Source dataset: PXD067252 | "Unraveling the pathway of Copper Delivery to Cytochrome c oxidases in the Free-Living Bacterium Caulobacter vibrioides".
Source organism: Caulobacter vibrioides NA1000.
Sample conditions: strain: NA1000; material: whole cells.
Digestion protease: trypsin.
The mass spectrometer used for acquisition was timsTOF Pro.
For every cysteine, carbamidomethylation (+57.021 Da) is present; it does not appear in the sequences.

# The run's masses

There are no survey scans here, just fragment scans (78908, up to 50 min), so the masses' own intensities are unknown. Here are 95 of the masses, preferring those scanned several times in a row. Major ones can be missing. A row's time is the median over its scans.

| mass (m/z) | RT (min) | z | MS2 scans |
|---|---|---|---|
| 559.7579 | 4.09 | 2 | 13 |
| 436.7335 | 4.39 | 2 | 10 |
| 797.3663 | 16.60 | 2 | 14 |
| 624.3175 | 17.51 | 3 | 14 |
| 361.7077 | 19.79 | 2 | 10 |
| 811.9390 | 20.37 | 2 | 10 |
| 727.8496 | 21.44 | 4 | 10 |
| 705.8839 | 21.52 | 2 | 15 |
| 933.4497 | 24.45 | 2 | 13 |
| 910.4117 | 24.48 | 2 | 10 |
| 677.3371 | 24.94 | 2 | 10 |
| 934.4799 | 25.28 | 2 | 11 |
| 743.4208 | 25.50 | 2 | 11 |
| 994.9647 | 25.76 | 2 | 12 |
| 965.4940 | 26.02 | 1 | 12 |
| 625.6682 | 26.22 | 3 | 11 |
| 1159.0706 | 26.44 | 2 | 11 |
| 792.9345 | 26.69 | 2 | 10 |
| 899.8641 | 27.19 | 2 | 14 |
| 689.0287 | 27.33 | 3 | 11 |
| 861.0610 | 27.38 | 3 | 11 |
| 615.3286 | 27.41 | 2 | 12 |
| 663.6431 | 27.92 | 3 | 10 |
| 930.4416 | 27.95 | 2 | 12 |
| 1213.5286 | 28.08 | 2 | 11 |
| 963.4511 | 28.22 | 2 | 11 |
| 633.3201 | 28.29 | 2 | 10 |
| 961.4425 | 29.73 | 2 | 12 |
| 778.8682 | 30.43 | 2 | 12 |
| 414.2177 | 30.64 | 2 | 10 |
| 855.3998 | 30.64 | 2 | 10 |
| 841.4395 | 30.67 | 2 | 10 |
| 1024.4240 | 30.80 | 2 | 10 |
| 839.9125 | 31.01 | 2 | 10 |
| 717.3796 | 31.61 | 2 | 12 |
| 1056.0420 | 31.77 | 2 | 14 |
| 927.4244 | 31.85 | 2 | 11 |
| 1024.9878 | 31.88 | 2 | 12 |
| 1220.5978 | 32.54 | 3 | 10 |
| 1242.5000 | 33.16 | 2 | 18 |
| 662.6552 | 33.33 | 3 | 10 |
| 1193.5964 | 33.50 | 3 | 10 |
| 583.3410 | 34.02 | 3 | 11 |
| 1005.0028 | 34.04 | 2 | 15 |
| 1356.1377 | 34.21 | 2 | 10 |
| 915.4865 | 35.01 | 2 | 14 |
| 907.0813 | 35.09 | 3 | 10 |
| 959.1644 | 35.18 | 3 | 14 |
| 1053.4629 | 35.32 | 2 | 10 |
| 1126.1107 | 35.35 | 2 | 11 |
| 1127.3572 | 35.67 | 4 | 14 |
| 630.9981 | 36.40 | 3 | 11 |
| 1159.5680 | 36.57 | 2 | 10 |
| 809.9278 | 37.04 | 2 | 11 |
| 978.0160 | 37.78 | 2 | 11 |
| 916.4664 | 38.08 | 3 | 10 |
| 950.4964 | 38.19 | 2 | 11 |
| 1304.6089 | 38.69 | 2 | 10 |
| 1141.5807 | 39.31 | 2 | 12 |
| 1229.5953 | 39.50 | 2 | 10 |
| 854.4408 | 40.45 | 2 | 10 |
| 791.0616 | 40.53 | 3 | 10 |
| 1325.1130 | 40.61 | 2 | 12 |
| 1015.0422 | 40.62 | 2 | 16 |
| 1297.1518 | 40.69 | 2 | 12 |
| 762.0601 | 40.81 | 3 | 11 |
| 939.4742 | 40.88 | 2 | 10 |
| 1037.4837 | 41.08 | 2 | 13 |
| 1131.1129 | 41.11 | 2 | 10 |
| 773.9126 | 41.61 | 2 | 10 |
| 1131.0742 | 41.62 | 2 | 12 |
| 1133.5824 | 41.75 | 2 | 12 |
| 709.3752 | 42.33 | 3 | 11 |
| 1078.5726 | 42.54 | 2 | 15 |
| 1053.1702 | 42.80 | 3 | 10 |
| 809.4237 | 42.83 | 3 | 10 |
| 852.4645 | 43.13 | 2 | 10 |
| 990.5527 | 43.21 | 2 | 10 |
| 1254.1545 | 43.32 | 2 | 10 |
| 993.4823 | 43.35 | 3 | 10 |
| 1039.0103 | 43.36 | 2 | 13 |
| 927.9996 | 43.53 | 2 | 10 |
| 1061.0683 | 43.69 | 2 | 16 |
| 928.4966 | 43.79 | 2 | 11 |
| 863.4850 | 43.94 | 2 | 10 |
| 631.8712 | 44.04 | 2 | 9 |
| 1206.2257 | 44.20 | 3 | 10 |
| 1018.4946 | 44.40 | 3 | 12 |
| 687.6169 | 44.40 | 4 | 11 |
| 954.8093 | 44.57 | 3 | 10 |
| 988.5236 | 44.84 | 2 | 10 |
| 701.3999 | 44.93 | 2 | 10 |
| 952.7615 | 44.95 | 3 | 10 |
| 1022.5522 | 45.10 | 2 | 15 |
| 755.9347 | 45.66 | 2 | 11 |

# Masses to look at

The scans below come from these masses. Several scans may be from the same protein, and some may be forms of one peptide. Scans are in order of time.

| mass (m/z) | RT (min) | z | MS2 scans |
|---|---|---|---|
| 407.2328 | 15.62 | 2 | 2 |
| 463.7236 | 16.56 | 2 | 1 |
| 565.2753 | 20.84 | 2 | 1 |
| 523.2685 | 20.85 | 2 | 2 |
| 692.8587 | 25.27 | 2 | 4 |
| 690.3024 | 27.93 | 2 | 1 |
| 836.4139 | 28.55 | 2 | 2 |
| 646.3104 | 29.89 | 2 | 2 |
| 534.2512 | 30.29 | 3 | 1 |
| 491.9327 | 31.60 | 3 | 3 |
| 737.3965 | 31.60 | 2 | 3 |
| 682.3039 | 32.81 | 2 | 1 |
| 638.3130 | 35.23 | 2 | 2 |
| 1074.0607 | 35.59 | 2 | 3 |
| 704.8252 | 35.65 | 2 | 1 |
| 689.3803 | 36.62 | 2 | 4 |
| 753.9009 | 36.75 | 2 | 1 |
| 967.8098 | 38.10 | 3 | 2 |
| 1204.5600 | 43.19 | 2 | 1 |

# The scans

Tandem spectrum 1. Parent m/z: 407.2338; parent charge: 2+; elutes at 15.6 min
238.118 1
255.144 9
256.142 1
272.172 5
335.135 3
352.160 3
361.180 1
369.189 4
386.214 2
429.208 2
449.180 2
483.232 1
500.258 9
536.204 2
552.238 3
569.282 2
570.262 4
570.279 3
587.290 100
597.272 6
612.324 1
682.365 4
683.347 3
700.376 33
Peak identities:
272.172 → y2 +PR
386.214 → y3 +N
500.258 → y4 +N
587.290 → y5 +S
700.376 → y6 +L
255.144 → y2-NH3
369.189 → y3-NH3
483.232 → y4-NH3
569.282 → y5-H2O
570.262 → y5-NH3
682.365 → y6-H2O
683.347 → y6-NH3
429.208 → internal-LSNN
Proposed peptide: LLSNNPR
Reliability: high, 99%

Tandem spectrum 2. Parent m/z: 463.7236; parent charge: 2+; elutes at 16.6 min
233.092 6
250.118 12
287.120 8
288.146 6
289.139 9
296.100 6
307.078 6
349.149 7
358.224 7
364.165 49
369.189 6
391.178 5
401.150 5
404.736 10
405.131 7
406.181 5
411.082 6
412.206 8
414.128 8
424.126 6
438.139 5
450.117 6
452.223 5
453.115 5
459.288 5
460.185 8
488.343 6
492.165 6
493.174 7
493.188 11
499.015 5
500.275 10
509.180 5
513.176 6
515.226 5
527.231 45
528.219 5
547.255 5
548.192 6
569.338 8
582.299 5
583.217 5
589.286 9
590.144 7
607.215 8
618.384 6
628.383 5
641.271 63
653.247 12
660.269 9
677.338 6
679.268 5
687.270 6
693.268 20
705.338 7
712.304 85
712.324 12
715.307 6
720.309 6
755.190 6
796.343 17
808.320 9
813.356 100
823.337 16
Peak identities:
364.165 → y3 +CGK
527.231 → y4 +Y
641.271 → y5 +N
712.304 → y6 +A
813.356 → y7 +T
349.149 → internal-ANY
509.180 → internal-ANYC
Proposed peptide: LTANYCGK
Reliability: high, 99%

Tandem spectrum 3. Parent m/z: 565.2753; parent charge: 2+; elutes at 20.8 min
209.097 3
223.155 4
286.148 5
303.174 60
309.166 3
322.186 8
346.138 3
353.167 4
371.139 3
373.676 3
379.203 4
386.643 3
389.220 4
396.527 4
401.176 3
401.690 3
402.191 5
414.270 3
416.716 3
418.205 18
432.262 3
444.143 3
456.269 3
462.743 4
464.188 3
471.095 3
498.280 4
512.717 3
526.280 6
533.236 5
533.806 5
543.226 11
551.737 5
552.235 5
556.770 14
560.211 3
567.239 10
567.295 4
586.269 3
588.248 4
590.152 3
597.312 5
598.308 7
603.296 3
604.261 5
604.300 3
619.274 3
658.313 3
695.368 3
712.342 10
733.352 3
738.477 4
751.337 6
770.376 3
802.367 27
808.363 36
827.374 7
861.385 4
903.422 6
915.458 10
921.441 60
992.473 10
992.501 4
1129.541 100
Peak identities:
303.174 → y2 +QR
418.205 → y3 +D
533.236 → y4 +D
604.261 → y5 +A
751.337 → y6 +F
808.363 → y7 +G
921.441 → y8 +L
992.473 → y9 +A
322.186 → b3 +HAL
379.203 → b4 +G
526.280 → b5 +F
597.312 → b6 +A
712.342 → b7 +D
827.374 → b8 +D
286.148 → y2-NH3
401.176 → y3-NH3
586.269 → y5-H2O
903.422 → y8-H2O
498.280 → a5
556.770 → p-NH3²⁺
1129.541 → p
389.220 → internal-ALGF
Proposed peptide: HALGFADDQR
Reliability: high, 99%

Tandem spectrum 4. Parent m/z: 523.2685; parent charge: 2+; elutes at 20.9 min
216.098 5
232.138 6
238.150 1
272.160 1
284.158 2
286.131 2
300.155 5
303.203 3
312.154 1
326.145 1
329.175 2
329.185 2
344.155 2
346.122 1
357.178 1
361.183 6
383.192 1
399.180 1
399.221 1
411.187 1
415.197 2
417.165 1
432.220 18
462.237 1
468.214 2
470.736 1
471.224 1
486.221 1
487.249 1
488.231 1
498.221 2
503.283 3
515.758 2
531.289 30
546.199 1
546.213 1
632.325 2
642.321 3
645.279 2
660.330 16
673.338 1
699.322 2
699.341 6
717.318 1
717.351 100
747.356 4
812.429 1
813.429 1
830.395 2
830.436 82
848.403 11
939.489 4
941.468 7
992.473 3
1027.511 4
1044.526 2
Peak identities:
232.138 → y2 +GR
361.183 → y3 +E
432.220 → y4 +A
531.289 → y5 +V
660.330 → y6 +E
717.351 → y7 +G
830.436 → y8 +L
216.098 → b2 +SQ
329.185 → b3 +L
344.155 → y3-NH3
415.197 → y4-NH3
642.321 → y6-H2O
699.341 → y7-H2O
812.429 → y8-H2O
941.468 → y9-NH3
312.154 → b3-NH3
498.221 → b5-NH3
300.155 → internal-LGE
357.178 → internal-GEVA
399.221 → internal-LGEV
813.429 → y8-H2O isotope
Proposed peptide: SQLGEVAEGR
Reliability: high, 99%

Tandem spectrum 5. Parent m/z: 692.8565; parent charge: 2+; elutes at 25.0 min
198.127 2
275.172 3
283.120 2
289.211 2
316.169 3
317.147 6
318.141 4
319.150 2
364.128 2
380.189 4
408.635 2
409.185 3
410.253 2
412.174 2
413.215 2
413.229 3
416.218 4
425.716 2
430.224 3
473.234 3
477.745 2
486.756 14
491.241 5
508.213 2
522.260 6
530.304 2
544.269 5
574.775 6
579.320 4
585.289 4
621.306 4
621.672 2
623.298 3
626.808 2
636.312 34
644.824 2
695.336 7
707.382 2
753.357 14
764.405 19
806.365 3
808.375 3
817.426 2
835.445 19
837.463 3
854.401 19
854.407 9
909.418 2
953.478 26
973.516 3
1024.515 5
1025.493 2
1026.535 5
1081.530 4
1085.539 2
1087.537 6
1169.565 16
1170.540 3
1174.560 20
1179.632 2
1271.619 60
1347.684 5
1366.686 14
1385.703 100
Peak identities:
579.320 → y5
707.382 → y6 +Q
764.405 → y7 +G
835.445 → y8 +A
486.756 → y9²⁺ +H
1087.537 → y10 +D
544.269 → y10²⁺
1174.560 → y11 +S
1271.619 → y12 +P
636.312 → y12²⁺
621.306 → b6
817.426 → y8-H2O
477.745 → y9-H2O²⁺
508.213 → internal-PSDHA
Proposed peptide: LPSDHAGQAFSVR
Reliability: high, 99%

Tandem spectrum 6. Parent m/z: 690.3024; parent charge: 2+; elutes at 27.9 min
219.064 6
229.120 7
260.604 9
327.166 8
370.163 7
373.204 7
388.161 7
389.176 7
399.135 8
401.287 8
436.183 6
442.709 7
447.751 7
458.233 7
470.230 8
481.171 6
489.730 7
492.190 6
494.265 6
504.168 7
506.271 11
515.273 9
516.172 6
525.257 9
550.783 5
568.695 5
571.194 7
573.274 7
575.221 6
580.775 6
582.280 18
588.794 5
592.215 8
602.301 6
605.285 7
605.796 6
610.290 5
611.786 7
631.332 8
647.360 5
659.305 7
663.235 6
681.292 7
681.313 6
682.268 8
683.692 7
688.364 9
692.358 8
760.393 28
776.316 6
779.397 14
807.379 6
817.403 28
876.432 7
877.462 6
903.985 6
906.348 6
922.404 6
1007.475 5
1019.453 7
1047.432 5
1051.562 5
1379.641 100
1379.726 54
Peak identities:
401.287 → y3 +LLR
631.332 → y5 +DD
688.364 → y6 +G
817.403 → y7 +E
610.290 → y11²⁺
681.292 → p-H2O²⁺
Proposed peptide: CGPTM[Oxidation]EGDDLLR
Reliability: fairly high, 90%

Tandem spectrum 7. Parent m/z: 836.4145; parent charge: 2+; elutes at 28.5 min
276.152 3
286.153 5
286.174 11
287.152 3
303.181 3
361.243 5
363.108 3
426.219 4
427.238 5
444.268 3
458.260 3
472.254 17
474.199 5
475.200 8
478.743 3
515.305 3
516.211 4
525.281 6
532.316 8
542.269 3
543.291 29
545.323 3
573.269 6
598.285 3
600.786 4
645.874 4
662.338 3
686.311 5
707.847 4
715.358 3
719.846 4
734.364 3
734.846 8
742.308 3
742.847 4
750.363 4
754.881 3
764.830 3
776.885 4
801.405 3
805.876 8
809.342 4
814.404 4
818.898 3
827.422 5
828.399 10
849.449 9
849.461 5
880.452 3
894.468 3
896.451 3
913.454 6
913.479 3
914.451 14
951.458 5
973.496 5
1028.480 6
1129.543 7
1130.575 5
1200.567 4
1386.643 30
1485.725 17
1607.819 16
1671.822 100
Peak identities:
361.243 → y3 +TLK
913.454 → y8
1028.480 → y9 +D
1200.567 → y11 +AT
600.786 → y11²⁺
1386.643 → y12 +W
1485.725 → y13 +V
286.174 → b3 +SVV
472.254 → b4 +W
543.291 → b5 +A
458.260 → y4-NH3
849.461 → y8-CH4SO
734.846 → y13-NH3²⁺
525.281 → b5-H2O
1671.822 → p
474.199 → internal-WATD
Proposed peptide: SVVWATDPM[Oxidation]HGNTLK
Reliability: high, 99%

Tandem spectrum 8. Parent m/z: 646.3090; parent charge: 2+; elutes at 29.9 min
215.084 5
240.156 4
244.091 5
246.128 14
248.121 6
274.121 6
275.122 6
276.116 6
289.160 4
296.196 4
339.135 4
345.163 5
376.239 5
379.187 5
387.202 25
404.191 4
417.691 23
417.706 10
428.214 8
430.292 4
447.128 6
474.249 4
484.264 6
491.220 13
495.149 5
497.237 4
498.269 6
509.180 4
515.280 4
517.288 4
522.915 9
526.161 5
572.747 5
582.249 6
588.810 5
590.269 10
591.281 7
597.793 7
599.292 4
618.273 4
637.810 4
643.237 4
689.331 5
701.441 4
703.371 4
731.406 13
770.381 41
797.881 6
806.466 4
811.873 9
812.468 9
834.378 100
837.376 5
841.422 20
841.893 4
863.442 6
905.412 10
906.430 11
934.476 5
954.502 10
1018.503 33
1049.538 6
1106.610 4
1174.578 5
Peak identities:
289.160 → y2 +NR
404.191 → y3 +D
491.220 → y4 +S
834.378 → y7 +PM[Oxidation]V
417.691 → y7²⁺
905.412 → y8 +A
1018.503 → y9 +L
274.121 → b2 +LC
387.202 → b3 +L
770.381 → y7-CH4SO
954.502 → y9-CH4SO
246.128 → a2
Proposed peptide: LCLAPM[Oxidation]VSDNR
Reliability: high, 99%

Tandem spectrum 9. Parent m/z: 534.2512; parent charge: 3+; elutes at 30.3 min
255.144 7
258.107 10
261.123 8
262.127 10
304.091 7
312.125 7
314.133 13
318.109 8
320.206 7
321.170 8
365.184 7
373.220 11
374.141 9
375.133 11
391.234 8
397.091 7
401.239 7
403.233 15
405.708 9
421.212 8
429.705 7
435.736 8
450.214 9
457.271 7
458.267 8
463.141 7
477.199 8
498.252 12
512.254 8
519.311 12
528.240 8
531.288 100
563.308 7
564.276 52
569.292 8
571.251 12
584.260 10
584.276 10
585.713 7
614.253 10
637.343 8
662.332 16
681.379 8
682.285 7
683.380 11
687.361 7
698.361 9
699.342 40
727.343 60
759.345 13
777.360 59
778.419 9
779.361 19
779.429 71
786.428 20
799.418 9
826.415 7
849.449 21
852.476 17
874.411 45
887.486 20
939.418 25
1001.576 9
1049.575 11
Peak identities:
403.233 → y3 +VER
531.288 → y5 +GA
662.332 → y6 +M
777.360 → y7 +D
874.411 → y8 +P
564.276 → b5
727.343 → b6 +Y
939.418 → b8 +PD
759.345 → y7-H2O
320.206 → a3
528.240 → p-H2O³⁺
314.133 → internal-PTD
375.133 → internal-DMGA
477.199 → internal-PTDY
Proposed peptide: HLPTDYPDMGAVER
Reliability: fairly high, 90%

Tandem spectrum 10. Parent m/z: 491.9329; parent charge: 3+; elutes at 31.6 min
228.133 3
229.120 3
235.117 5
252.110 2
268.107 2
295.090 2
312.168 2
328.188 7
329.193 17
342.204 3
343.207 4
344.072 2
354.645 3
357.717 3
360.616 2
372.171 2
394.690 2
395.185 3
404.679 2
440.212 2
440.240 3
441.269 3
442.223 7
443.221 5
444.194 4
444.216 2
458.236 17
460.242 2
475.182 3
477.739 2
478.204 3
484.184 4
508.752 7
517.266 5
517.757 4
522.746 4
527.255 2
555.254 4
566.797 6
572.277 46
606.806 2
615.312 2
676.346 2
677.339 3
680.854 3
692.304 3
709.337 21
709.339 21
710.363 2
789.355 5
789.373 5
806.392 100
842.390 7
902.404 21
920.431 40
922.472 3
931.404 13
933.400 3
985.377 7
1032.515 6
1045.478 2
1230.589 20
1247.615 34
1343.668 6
Peak identities:
329.193 → y3 +PGR
458.236 → y4 +E
572.277 → y5 +N
709.337 → y6 +H
806.392 → y7 +P
920.431 → y8 +N
517.266 → y9²⁺ +L
566.797 → y10²⁺ +V
1247.615 → y11 +D
680.854 → y12²⁺ +I
342.204 → b3 +LID
441.269 → b4 +V
312.168 → y3-NH3
555.254 → y5-NH3
692.304 → y6-NH3
789.355 → y7-NH3
394.690 → y7-H2O²⁺
395.185 → y7-NH3²⁺
508.752 → y9-NH3²⁺
1230.589 → y11-NH3
615.312 → y11-H2O²⁺
1343.668 → y12-NH3
228.133 → internal-LN
229.120 → internal-ID
235.117 → internal-PH
252.110 → internal-HN
328.188 → internal-IDV
478.204 → internal-PHNE
Proposed peptide: LIDVLNPHNEPGR
Reliability: high, 99%

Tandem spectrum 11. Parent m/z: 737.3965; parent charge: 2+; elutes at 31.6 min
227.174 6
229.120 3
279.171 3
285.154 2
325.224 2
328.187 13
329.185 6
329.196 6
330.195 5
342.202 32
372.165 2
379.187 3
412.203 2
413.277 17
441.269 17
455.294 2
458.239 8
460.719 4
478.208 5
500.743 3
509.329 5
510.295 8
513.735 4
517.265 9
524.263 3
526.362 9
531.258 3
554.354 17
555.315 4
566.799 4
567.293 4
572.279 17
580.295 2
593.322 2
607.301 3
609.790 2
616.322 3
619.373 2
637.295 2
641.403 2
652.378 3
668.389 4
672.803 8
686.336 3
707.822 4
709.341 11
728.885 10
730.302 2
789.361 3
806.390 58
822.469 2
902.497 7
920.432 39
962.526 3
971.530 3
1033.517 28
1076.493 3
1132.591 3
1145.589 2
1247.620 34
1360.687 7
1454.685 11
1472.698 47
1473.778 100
The same neutral mass as scan 10, in a different charge state and at about the same time. The peaks in common include that scan's y4, y5, y6, y7, y8, y9²⁺, y10²⁺ and y11.
Peak identities:
329.196 → y3 +PGR
458.239 → y4 +E
572.279 → y5 +N
709.341 → y6 +H
806.390 → y7 +P
920.432 → y8 +N
460.719 → y8²⁺
1033.517 → y9 +L
517.265 → y9²⁺
1132.591 → y10 +V
566.799 → y10²⁺
1247.620 → y11 +D
1360.687 → y12 +I
227.174 → b2 +LI
342.202 → b3 +D
441.269 → b4 +V
554.354 → b5 +L
668.389 → b6 +N
902.497 → b8 +PH
1145.589 → b10 +NE
789.361 → y7-NH3
413.277 → a4
526.362 → a5
728.885 → p-NH3²⁺
1473.778 → p
229.120 → internal-ID
328.187 → internal-IDV
478.208 → internal-PHNE
Proposed peptide: LIDVLNPHNEPGR
Reliability: high, 99%

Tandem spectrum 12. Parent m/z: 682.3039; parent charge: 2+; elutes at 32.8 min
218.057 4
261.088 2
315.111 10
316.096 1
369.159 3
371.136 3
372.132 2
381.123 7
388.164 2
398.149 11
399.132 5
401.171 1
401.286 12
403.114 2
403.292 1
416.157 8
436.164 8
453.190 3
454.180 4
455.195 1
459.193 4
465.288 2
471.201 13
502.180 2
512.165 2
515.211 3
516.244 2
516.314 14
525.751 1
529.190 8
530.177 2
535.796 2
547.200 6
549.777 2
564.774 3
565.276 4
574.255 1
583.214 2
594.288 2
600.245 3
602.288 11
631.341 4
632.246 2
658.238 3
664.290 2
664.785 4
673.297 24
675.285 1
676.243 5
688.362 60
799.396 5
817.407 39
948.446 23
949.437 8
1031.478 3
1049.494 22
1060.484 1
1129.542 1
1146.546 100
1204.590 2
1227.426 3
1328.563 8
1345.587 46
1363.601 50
Compared with scan 6, the neutral mass is about 16.00 Da lighter. Recurring here: scan 6's y3, y5, y6 and y7. Shifted by that mass, divided by the ion's charge: scan 6's y11²⁺ to 602.288.
Peak identities:
401.286 → y3 +LLR
516.314 → y4 +D
631.341 → y5 +D
688.362 → y6 +G
817.407 → y7 +E
948.446 → y8 +M
1049.494 → y9 +T
1146.546 → y10 +P
602.288 → y11²⁺ +G
218.057 → b2 +CG
315.111 → b3 +P
416.157 → b4 +T
547.200 → b5 +M
676.243 → b6 +E
799.396 → y7-H2O
1031.478 → y9-H2O
516.244 → y9-H2O²⁺
564.774 → y10-H2O²⁺
398.149 → b4-H2O
529.190 → b5-H2O
658.238 → b6-H2O
388.164 → a4
673.297 → p-H2O²⁺
1363.601 → p
261.088 → internal-ME
459.193 → internal-PTME
565.276 → y10-H2O²⁺ isotope
Proposed peptide: CGPTMEGDDLLR
Reliability: high, 99%

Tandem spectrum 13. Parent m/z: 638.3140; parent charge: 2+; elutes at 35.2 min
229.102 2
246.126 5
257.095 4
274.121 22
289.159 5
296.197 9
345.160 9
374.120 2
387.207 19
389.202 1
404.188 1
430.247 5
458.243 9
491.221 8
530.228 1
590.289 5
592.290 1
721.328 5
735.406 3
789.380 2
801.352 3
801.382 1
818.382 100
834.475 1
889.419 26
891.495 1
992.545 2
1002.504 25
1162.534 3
Against scan 8, this peptide measures about 15.99 Da lighter. Shared peaks include that scan's b2, b3, y2, y3 and y4. Shifted by that mass: that scan's y7 to 818.382, y8 to 889.419, y9 to 1002.504.
Peak identities:
289.159 → y2 +NR
404.188 → y3 +D
491.221 → y4 +S
590.289 → y5 +V
721.328 → y6 +M
818.382 → y7 +P
889.419 → y8 +A
1002.504 → y9 +L
1162.534 → y10 +C
274.121 → b2 +LC
387.207 → b3 +L
458.243 → b4 +A
801.352 → y7-NH3
246.126 → a2
430.247 → a4
229.102 → internal-PM
345.160 → internal-CLA
530.228 → internal-PMVSD
Proposed peptide: LCLAPMVSDNR
Reliability: high, 99%

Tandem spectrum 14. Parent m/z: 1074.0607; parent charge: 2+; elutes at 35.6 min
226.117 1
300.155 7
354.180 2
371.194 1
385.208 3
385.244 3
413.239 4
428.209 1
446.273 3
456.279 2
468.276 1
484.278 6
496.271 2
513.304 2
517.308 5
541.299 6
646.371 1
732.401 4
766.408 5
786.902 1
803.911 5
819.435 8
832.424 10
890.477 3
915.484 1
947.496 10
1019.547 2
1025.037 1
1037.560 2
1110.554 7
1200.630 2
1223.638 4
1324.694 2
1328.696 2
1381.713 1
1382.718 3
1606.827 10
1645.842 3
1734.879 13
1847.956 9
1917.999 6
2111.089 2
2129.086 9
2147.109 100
Peak identities:
446.273 → y4
517.308 → y5 +A
732.401 → y7 +SQ
819.435 → y8 +S
890.477 → y9 +A
947.496 → y10 +G
1110.554 → y11 +Y
1223.638 → y12 +L
1324.694 → y13 +T
1381.713 → y14 +G
1606.827 → y16 +PQ
803.911 → y16²⁺
832.424 → y17²⁺ +G
1734.879 → y18 +A
1847.956 → y19 +L
300.155 → b3 +VEA
413.239 → b4 +L
484.278 → b5 +A
541.299 → b6 +G
766.408 → b8 +PQ
1037.560 → b11 +GTL
1200.630 → b12 +Y
1328.696 → b14 +GA
1645.842 → y17-H2O
915.484 → y19-H2O²⁺
1019.547 → b11-H2O
385.244 → a4
456.279 → a5
513.304 → a6
2147.109 → p
226.117 → internal-PQ
354.180 → internal-AGPQ
385.208 → internal-EALA
Proposed peptide: VEALAGPQGTLYGASSQAGTLR
Reliability: high, 99%

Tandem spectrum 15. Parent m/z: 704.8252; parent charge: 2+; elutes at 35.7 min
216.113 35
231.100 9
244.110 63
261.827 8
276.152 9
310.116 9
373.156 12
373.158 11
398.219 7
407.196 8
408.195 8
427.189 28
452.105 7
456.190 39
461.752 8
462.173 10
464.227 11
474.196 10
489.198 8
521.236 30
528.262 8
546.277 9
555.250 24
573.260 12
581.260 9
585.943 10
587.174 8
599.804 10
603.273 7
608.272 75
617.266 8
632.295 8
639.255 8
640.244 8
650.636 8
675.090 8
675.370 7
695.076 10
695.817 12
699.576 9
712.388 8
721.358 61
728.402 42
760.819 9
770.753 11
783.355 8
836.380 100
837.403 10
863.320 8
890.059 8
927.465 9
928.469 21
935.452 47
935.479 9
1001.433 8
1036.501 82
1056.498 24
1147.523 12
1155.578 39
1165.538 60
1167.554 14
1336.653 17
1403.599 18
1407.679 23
Peak identities:
276.152 → y2 +EK
407.196 → y3 +M
521.236 → y5 +GG
608.272 → y6 +S
721.358 → y7 +L
836.380 → y8 +D
935.452 → y9 +V
1036.501 → y10 +T
1165.538 → y11 +E
244.110 → b2 +GW
373.156 → b3 +E
474.196 → b4 +T
573.260 → b5 +V
1147.523 → y11-H2O
456.190 → b4-H2O
555.250 → b5-H2O
783.355 → b7-H2O
216.113 → a2
695.817 → p-H2O²⁺
231.100 → internal-ET
Proposed peptide: GWETVDLSGGMEK
Reliability: high, 99%

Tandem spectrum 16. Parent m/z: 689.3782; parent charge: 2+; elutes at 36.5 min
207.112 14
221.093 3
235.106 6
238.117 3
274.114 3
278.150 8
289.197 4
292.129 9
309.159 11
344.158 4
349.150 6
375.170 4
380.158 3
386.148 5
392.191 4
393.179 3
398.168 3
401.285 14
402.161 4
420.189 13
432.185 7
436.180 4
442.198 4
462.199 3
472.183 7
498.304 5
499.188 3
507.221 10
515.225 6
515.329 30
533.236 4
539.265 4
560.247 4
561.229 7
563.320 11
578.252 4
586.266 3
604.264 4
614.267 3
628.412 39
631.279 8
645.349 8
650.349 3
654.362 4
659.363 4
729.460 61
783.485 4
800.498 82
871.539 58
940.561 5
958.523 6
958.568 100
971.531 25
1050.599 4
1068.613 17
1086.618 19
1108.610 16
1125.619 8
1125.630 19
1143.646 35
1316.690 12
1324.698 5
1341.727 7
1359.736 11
Peak identities:
401.285 → y3 +LLR
515.329 → y4 +N
628.412 → y5 +L
729.460 → y6 +T
800.498 → y7 +A
871.539 → y8 +A
958.568 → y9 +S
1086.618 → y10 +Q
1143.646 → y11 +G
235.106 → b2 +AY
292.129 → b3 +G
420.189 → b4 +Q
507.221 → b5 +S
578.252 → b6 +A
498.304 → y4-NH3
783.485 → y7-NH3
940.561 → y9-H2O
1068.613 → y10-H2O
1125.630 → y11-H2O
563.320 → y11-H2O²⁺
645.349 → y12-NH3²⁺
274.114 → b3-H2O
560.247 → b6-H2O
561.229 → b6-NH3
631.279 → b7-H2O
207.112 → a2
392.191 → a4
221.093 → internal-YG
344.158 → internal-GQSA
349.150 → internal-YGQ
436.180 → internal-YGQS
Proposed peptide: AYGQSAATLNLLR
Reliability: high, 99%

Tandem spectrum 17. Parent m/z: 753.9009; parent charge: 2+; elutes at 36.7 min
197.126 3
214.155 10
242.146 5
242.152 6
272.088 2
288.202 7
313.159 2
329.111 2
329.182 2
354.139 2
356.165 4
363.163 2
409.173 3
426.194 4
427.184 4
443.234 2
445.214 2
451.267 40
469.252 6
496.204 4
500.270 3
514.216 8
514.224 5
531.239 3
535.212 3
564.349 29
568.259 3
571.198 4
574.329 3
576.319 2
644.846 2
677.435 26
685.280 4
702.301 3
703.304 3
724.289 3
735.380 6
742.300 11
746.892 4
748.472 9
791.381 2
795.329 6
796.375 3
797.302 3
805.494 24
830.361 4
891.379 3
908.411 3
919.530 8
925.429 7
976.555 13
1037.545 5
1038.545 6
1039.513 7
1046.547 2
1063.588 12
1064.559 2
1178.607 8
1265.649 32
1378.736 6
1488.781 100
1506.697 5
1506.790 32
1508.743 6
Peak identities:
288.202 → y2 +LR
451.267 → y3 +Y
564.349 → y4 +I
677.435 → y5 +L
748.472 → y6 +A
805.494 → y7 +G
919.530 → y8 +N
976.555 → y9 +G
1063.588 → y10 +S
1178.607 → y11 +D
1265.649 → y12 +S
1378.736 → y13 +I
242.152 → b2 +QI
329.182 → b3 +S
531.239 → b5 +DS
702.301 → b7 +GN
830.361 → b9 +GA
1046.547 → y10-NH3
426.194 → b4-H2O
427.184 → b4-NH3
514.216 → b5-NH3
685.280 → b7-NH3
742.300 → b8-NH3
925.429 → b10-H2O
1039.513 → b11-NH3
214.155 → a2
1506.790 → p
Proposed peptide: QISDSGNGALIYLR
Reliability: high, 99%

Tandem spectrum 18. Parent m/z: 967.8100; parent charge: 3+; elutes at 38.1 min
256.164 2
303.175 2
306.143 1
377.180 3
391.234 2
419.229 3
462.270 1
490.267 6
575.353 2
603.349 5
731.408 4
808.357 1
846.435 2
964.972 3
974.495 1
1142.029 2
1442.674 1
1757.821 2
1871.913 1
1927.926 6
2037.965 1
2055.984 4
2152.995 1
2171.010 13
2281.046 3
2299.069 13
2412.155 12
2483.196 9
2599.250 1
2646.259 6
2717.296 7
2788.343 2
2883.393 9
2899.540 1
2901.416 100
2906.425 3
Against scan 3, the neutral mass is about 1771.87 Da heavier. Recurring here: scan 3's y2 and y7. Moved by the same mass: that scan's b8 to 2599.250 (b25 here).
Peak identities:
303.175 → y2 +QR
808.357 → y7
1442.674 → y13
1757.821 → y16 +DTV
1927.926 → y18 +GL
2055.984 → y19 +Q
2171.010 → y20 +D
2299.069 → y21 +Q
2412.155 → y22 +L
2483.196 → y23 +A
2646.259 → y24 +Y
2717.296 → y25 +A
2788.343 → y26 +A
256.164 → b3 +IAA
419.229 → b4 +Y
490.267 → b5 +A
603.349 → b6 +L
731.408 → b7 +Q
846.435 → b8 +D
974.495 → b9 +Q
2599.250 → b25
2037.965 → y19-H2O
2152.995 → y20-H2O
2281.046 → y21-H2O
391.234 → a4
462.270 → a5
575.353 → a6
2901.416 → p
306.143 → internal-AAY
377.180 → internal-AAYA
Proposed peptide: IAAYALQDQGLDTVQANHALGFADDQR
Reliability: high, 99%

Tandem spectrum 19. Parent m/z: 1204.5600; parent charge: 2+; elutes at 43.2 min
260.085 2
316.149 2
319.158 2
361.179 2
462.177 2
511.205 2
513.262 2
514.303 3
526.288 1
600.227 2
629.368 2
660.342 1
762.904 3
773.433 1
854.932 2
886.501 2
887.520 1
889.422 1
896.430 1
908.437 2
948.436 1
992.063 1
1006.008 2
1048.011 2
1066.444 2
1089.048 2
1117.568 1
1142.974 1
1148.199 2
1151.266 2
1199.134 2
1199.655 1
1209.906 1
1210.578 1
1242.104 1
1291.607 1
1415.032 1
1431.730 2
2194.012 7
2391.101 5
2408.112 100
Peak identities:
361.179 → y3 +GER
660.342 → y5 +WI
773.433 → y6 +L
886.501 → y7 +L
2194.012 → y19
2408.112 → p
Proposed peptide: VDSTSGDWYDTSAHLLWIGER
Reliability: fairly high, 90%

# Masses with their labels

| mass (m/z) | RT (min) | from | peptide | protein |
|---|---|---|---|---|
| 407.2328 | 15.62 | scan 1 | LLSNNPR | ribA |
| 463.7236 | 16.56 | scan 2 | LTANYCGK | TonB-dependent receptor (A0A0H3CB54) |
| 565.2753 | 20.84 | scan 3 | HALGFADDQR | ribA |
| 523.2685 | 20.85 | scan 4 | SQLGEVAEGR | Phospho-2-dehydro-3-deoxyheptonate aldolase (A0A0H3CBY3) |
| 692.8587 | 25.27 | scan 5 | LPSDHAGQAFSVR | ribA |
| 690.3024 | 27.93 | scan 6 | CGPTM[Oxidation]EGDDLLR | Phospho-2-dehydro-3-deoxyheptonate aldolase (A0A0H3CBY3) |
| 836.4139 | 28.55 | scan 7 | SVVWATDPM[Oxidation]HGNTLK | Phospho-2-dehydro-3-deoxyheptonate aldolase (A0A0H3CBY3) |
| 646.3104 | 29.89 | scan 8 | LCLAPM[Oxidation]VSDNR | ribA |
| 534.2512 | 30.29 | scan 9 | HLPTDYPDMGAVER | Phospho-2-dehydro-3-deoxyheptonate aldolase (A0A0H3CBY3) |
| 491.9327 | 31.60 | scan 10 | LIDVLNPHNEPGR | Phospho-2-dehydro-3-deoxyheptonate aldolase (A0A0H3CBY3) |
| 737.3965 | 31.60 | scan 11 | LIDVLNPHNEPGR | Phospho-2-dehydro-3-deoxyheptonate aldolase (A0A0H3CBY3) |
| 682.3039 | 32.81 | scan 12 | CGPTMEGDDLLR | Phospho-2-dehydro-3-deoxyheptonate aldolase (A0A0H3CBY3) |
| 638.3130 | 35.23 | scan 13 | LCLAPMVSDNR | ribA |
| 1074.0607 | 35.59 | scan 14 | VEALAGPQGTLYGASSQAGTLR | TonB-dependent receptor (A0A0H3CB54) |
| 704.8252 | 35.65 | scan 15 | GWETVDLSGGMEK | TonB-dependent receptor (A0A0H3CB54) |
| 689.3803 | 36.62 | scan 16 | AYGQSAATLNLLR | Phospho-2-dehydro-3-deoxyheptonate aldolase (A0A0H3CBY3) |
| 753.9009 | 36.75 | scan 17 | QISDSGNGALIYLR | ribA |
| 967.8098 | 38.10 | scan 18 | IAAYALQDQGLDTVQANHALGFADDQR | ribA |
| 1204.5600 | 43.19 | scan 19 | VDSTSGDWYDTSAHLLWIGER | Phospho-2-dehydro-3-deoxyheptonate aldolase (A0A0H3CBY3) |

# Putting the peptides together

- Scans 1, 3, 5, 8, 13, 17 and 18: 6 peptides of Multifunctional fusion protein (ribA, A0A0H3C6U2). These scans cover residues 66-76, 212-224, 278-291, 304-330 and 349-355 of its 400 residues.
- Scans 2, 14 and 15: 3 peptides of TonB-dependent receptor (CCNA_03227, A0A0H3CB54). These scans cover residues 145-166, 643-650 and 732-744 of its 796 residues.
- Scans 4, 6, 7, 9, 10, 11, 12, 16 and 19: 7 peptides of Phospho-2-dehydro-3-deoxyheptonate aldolase (CCNA_02385, A0A0H3CBY3). These scans cover residues 17-30, 52-61, 158-170, 250-270, 293-317 and 346-360 of its 459 residues.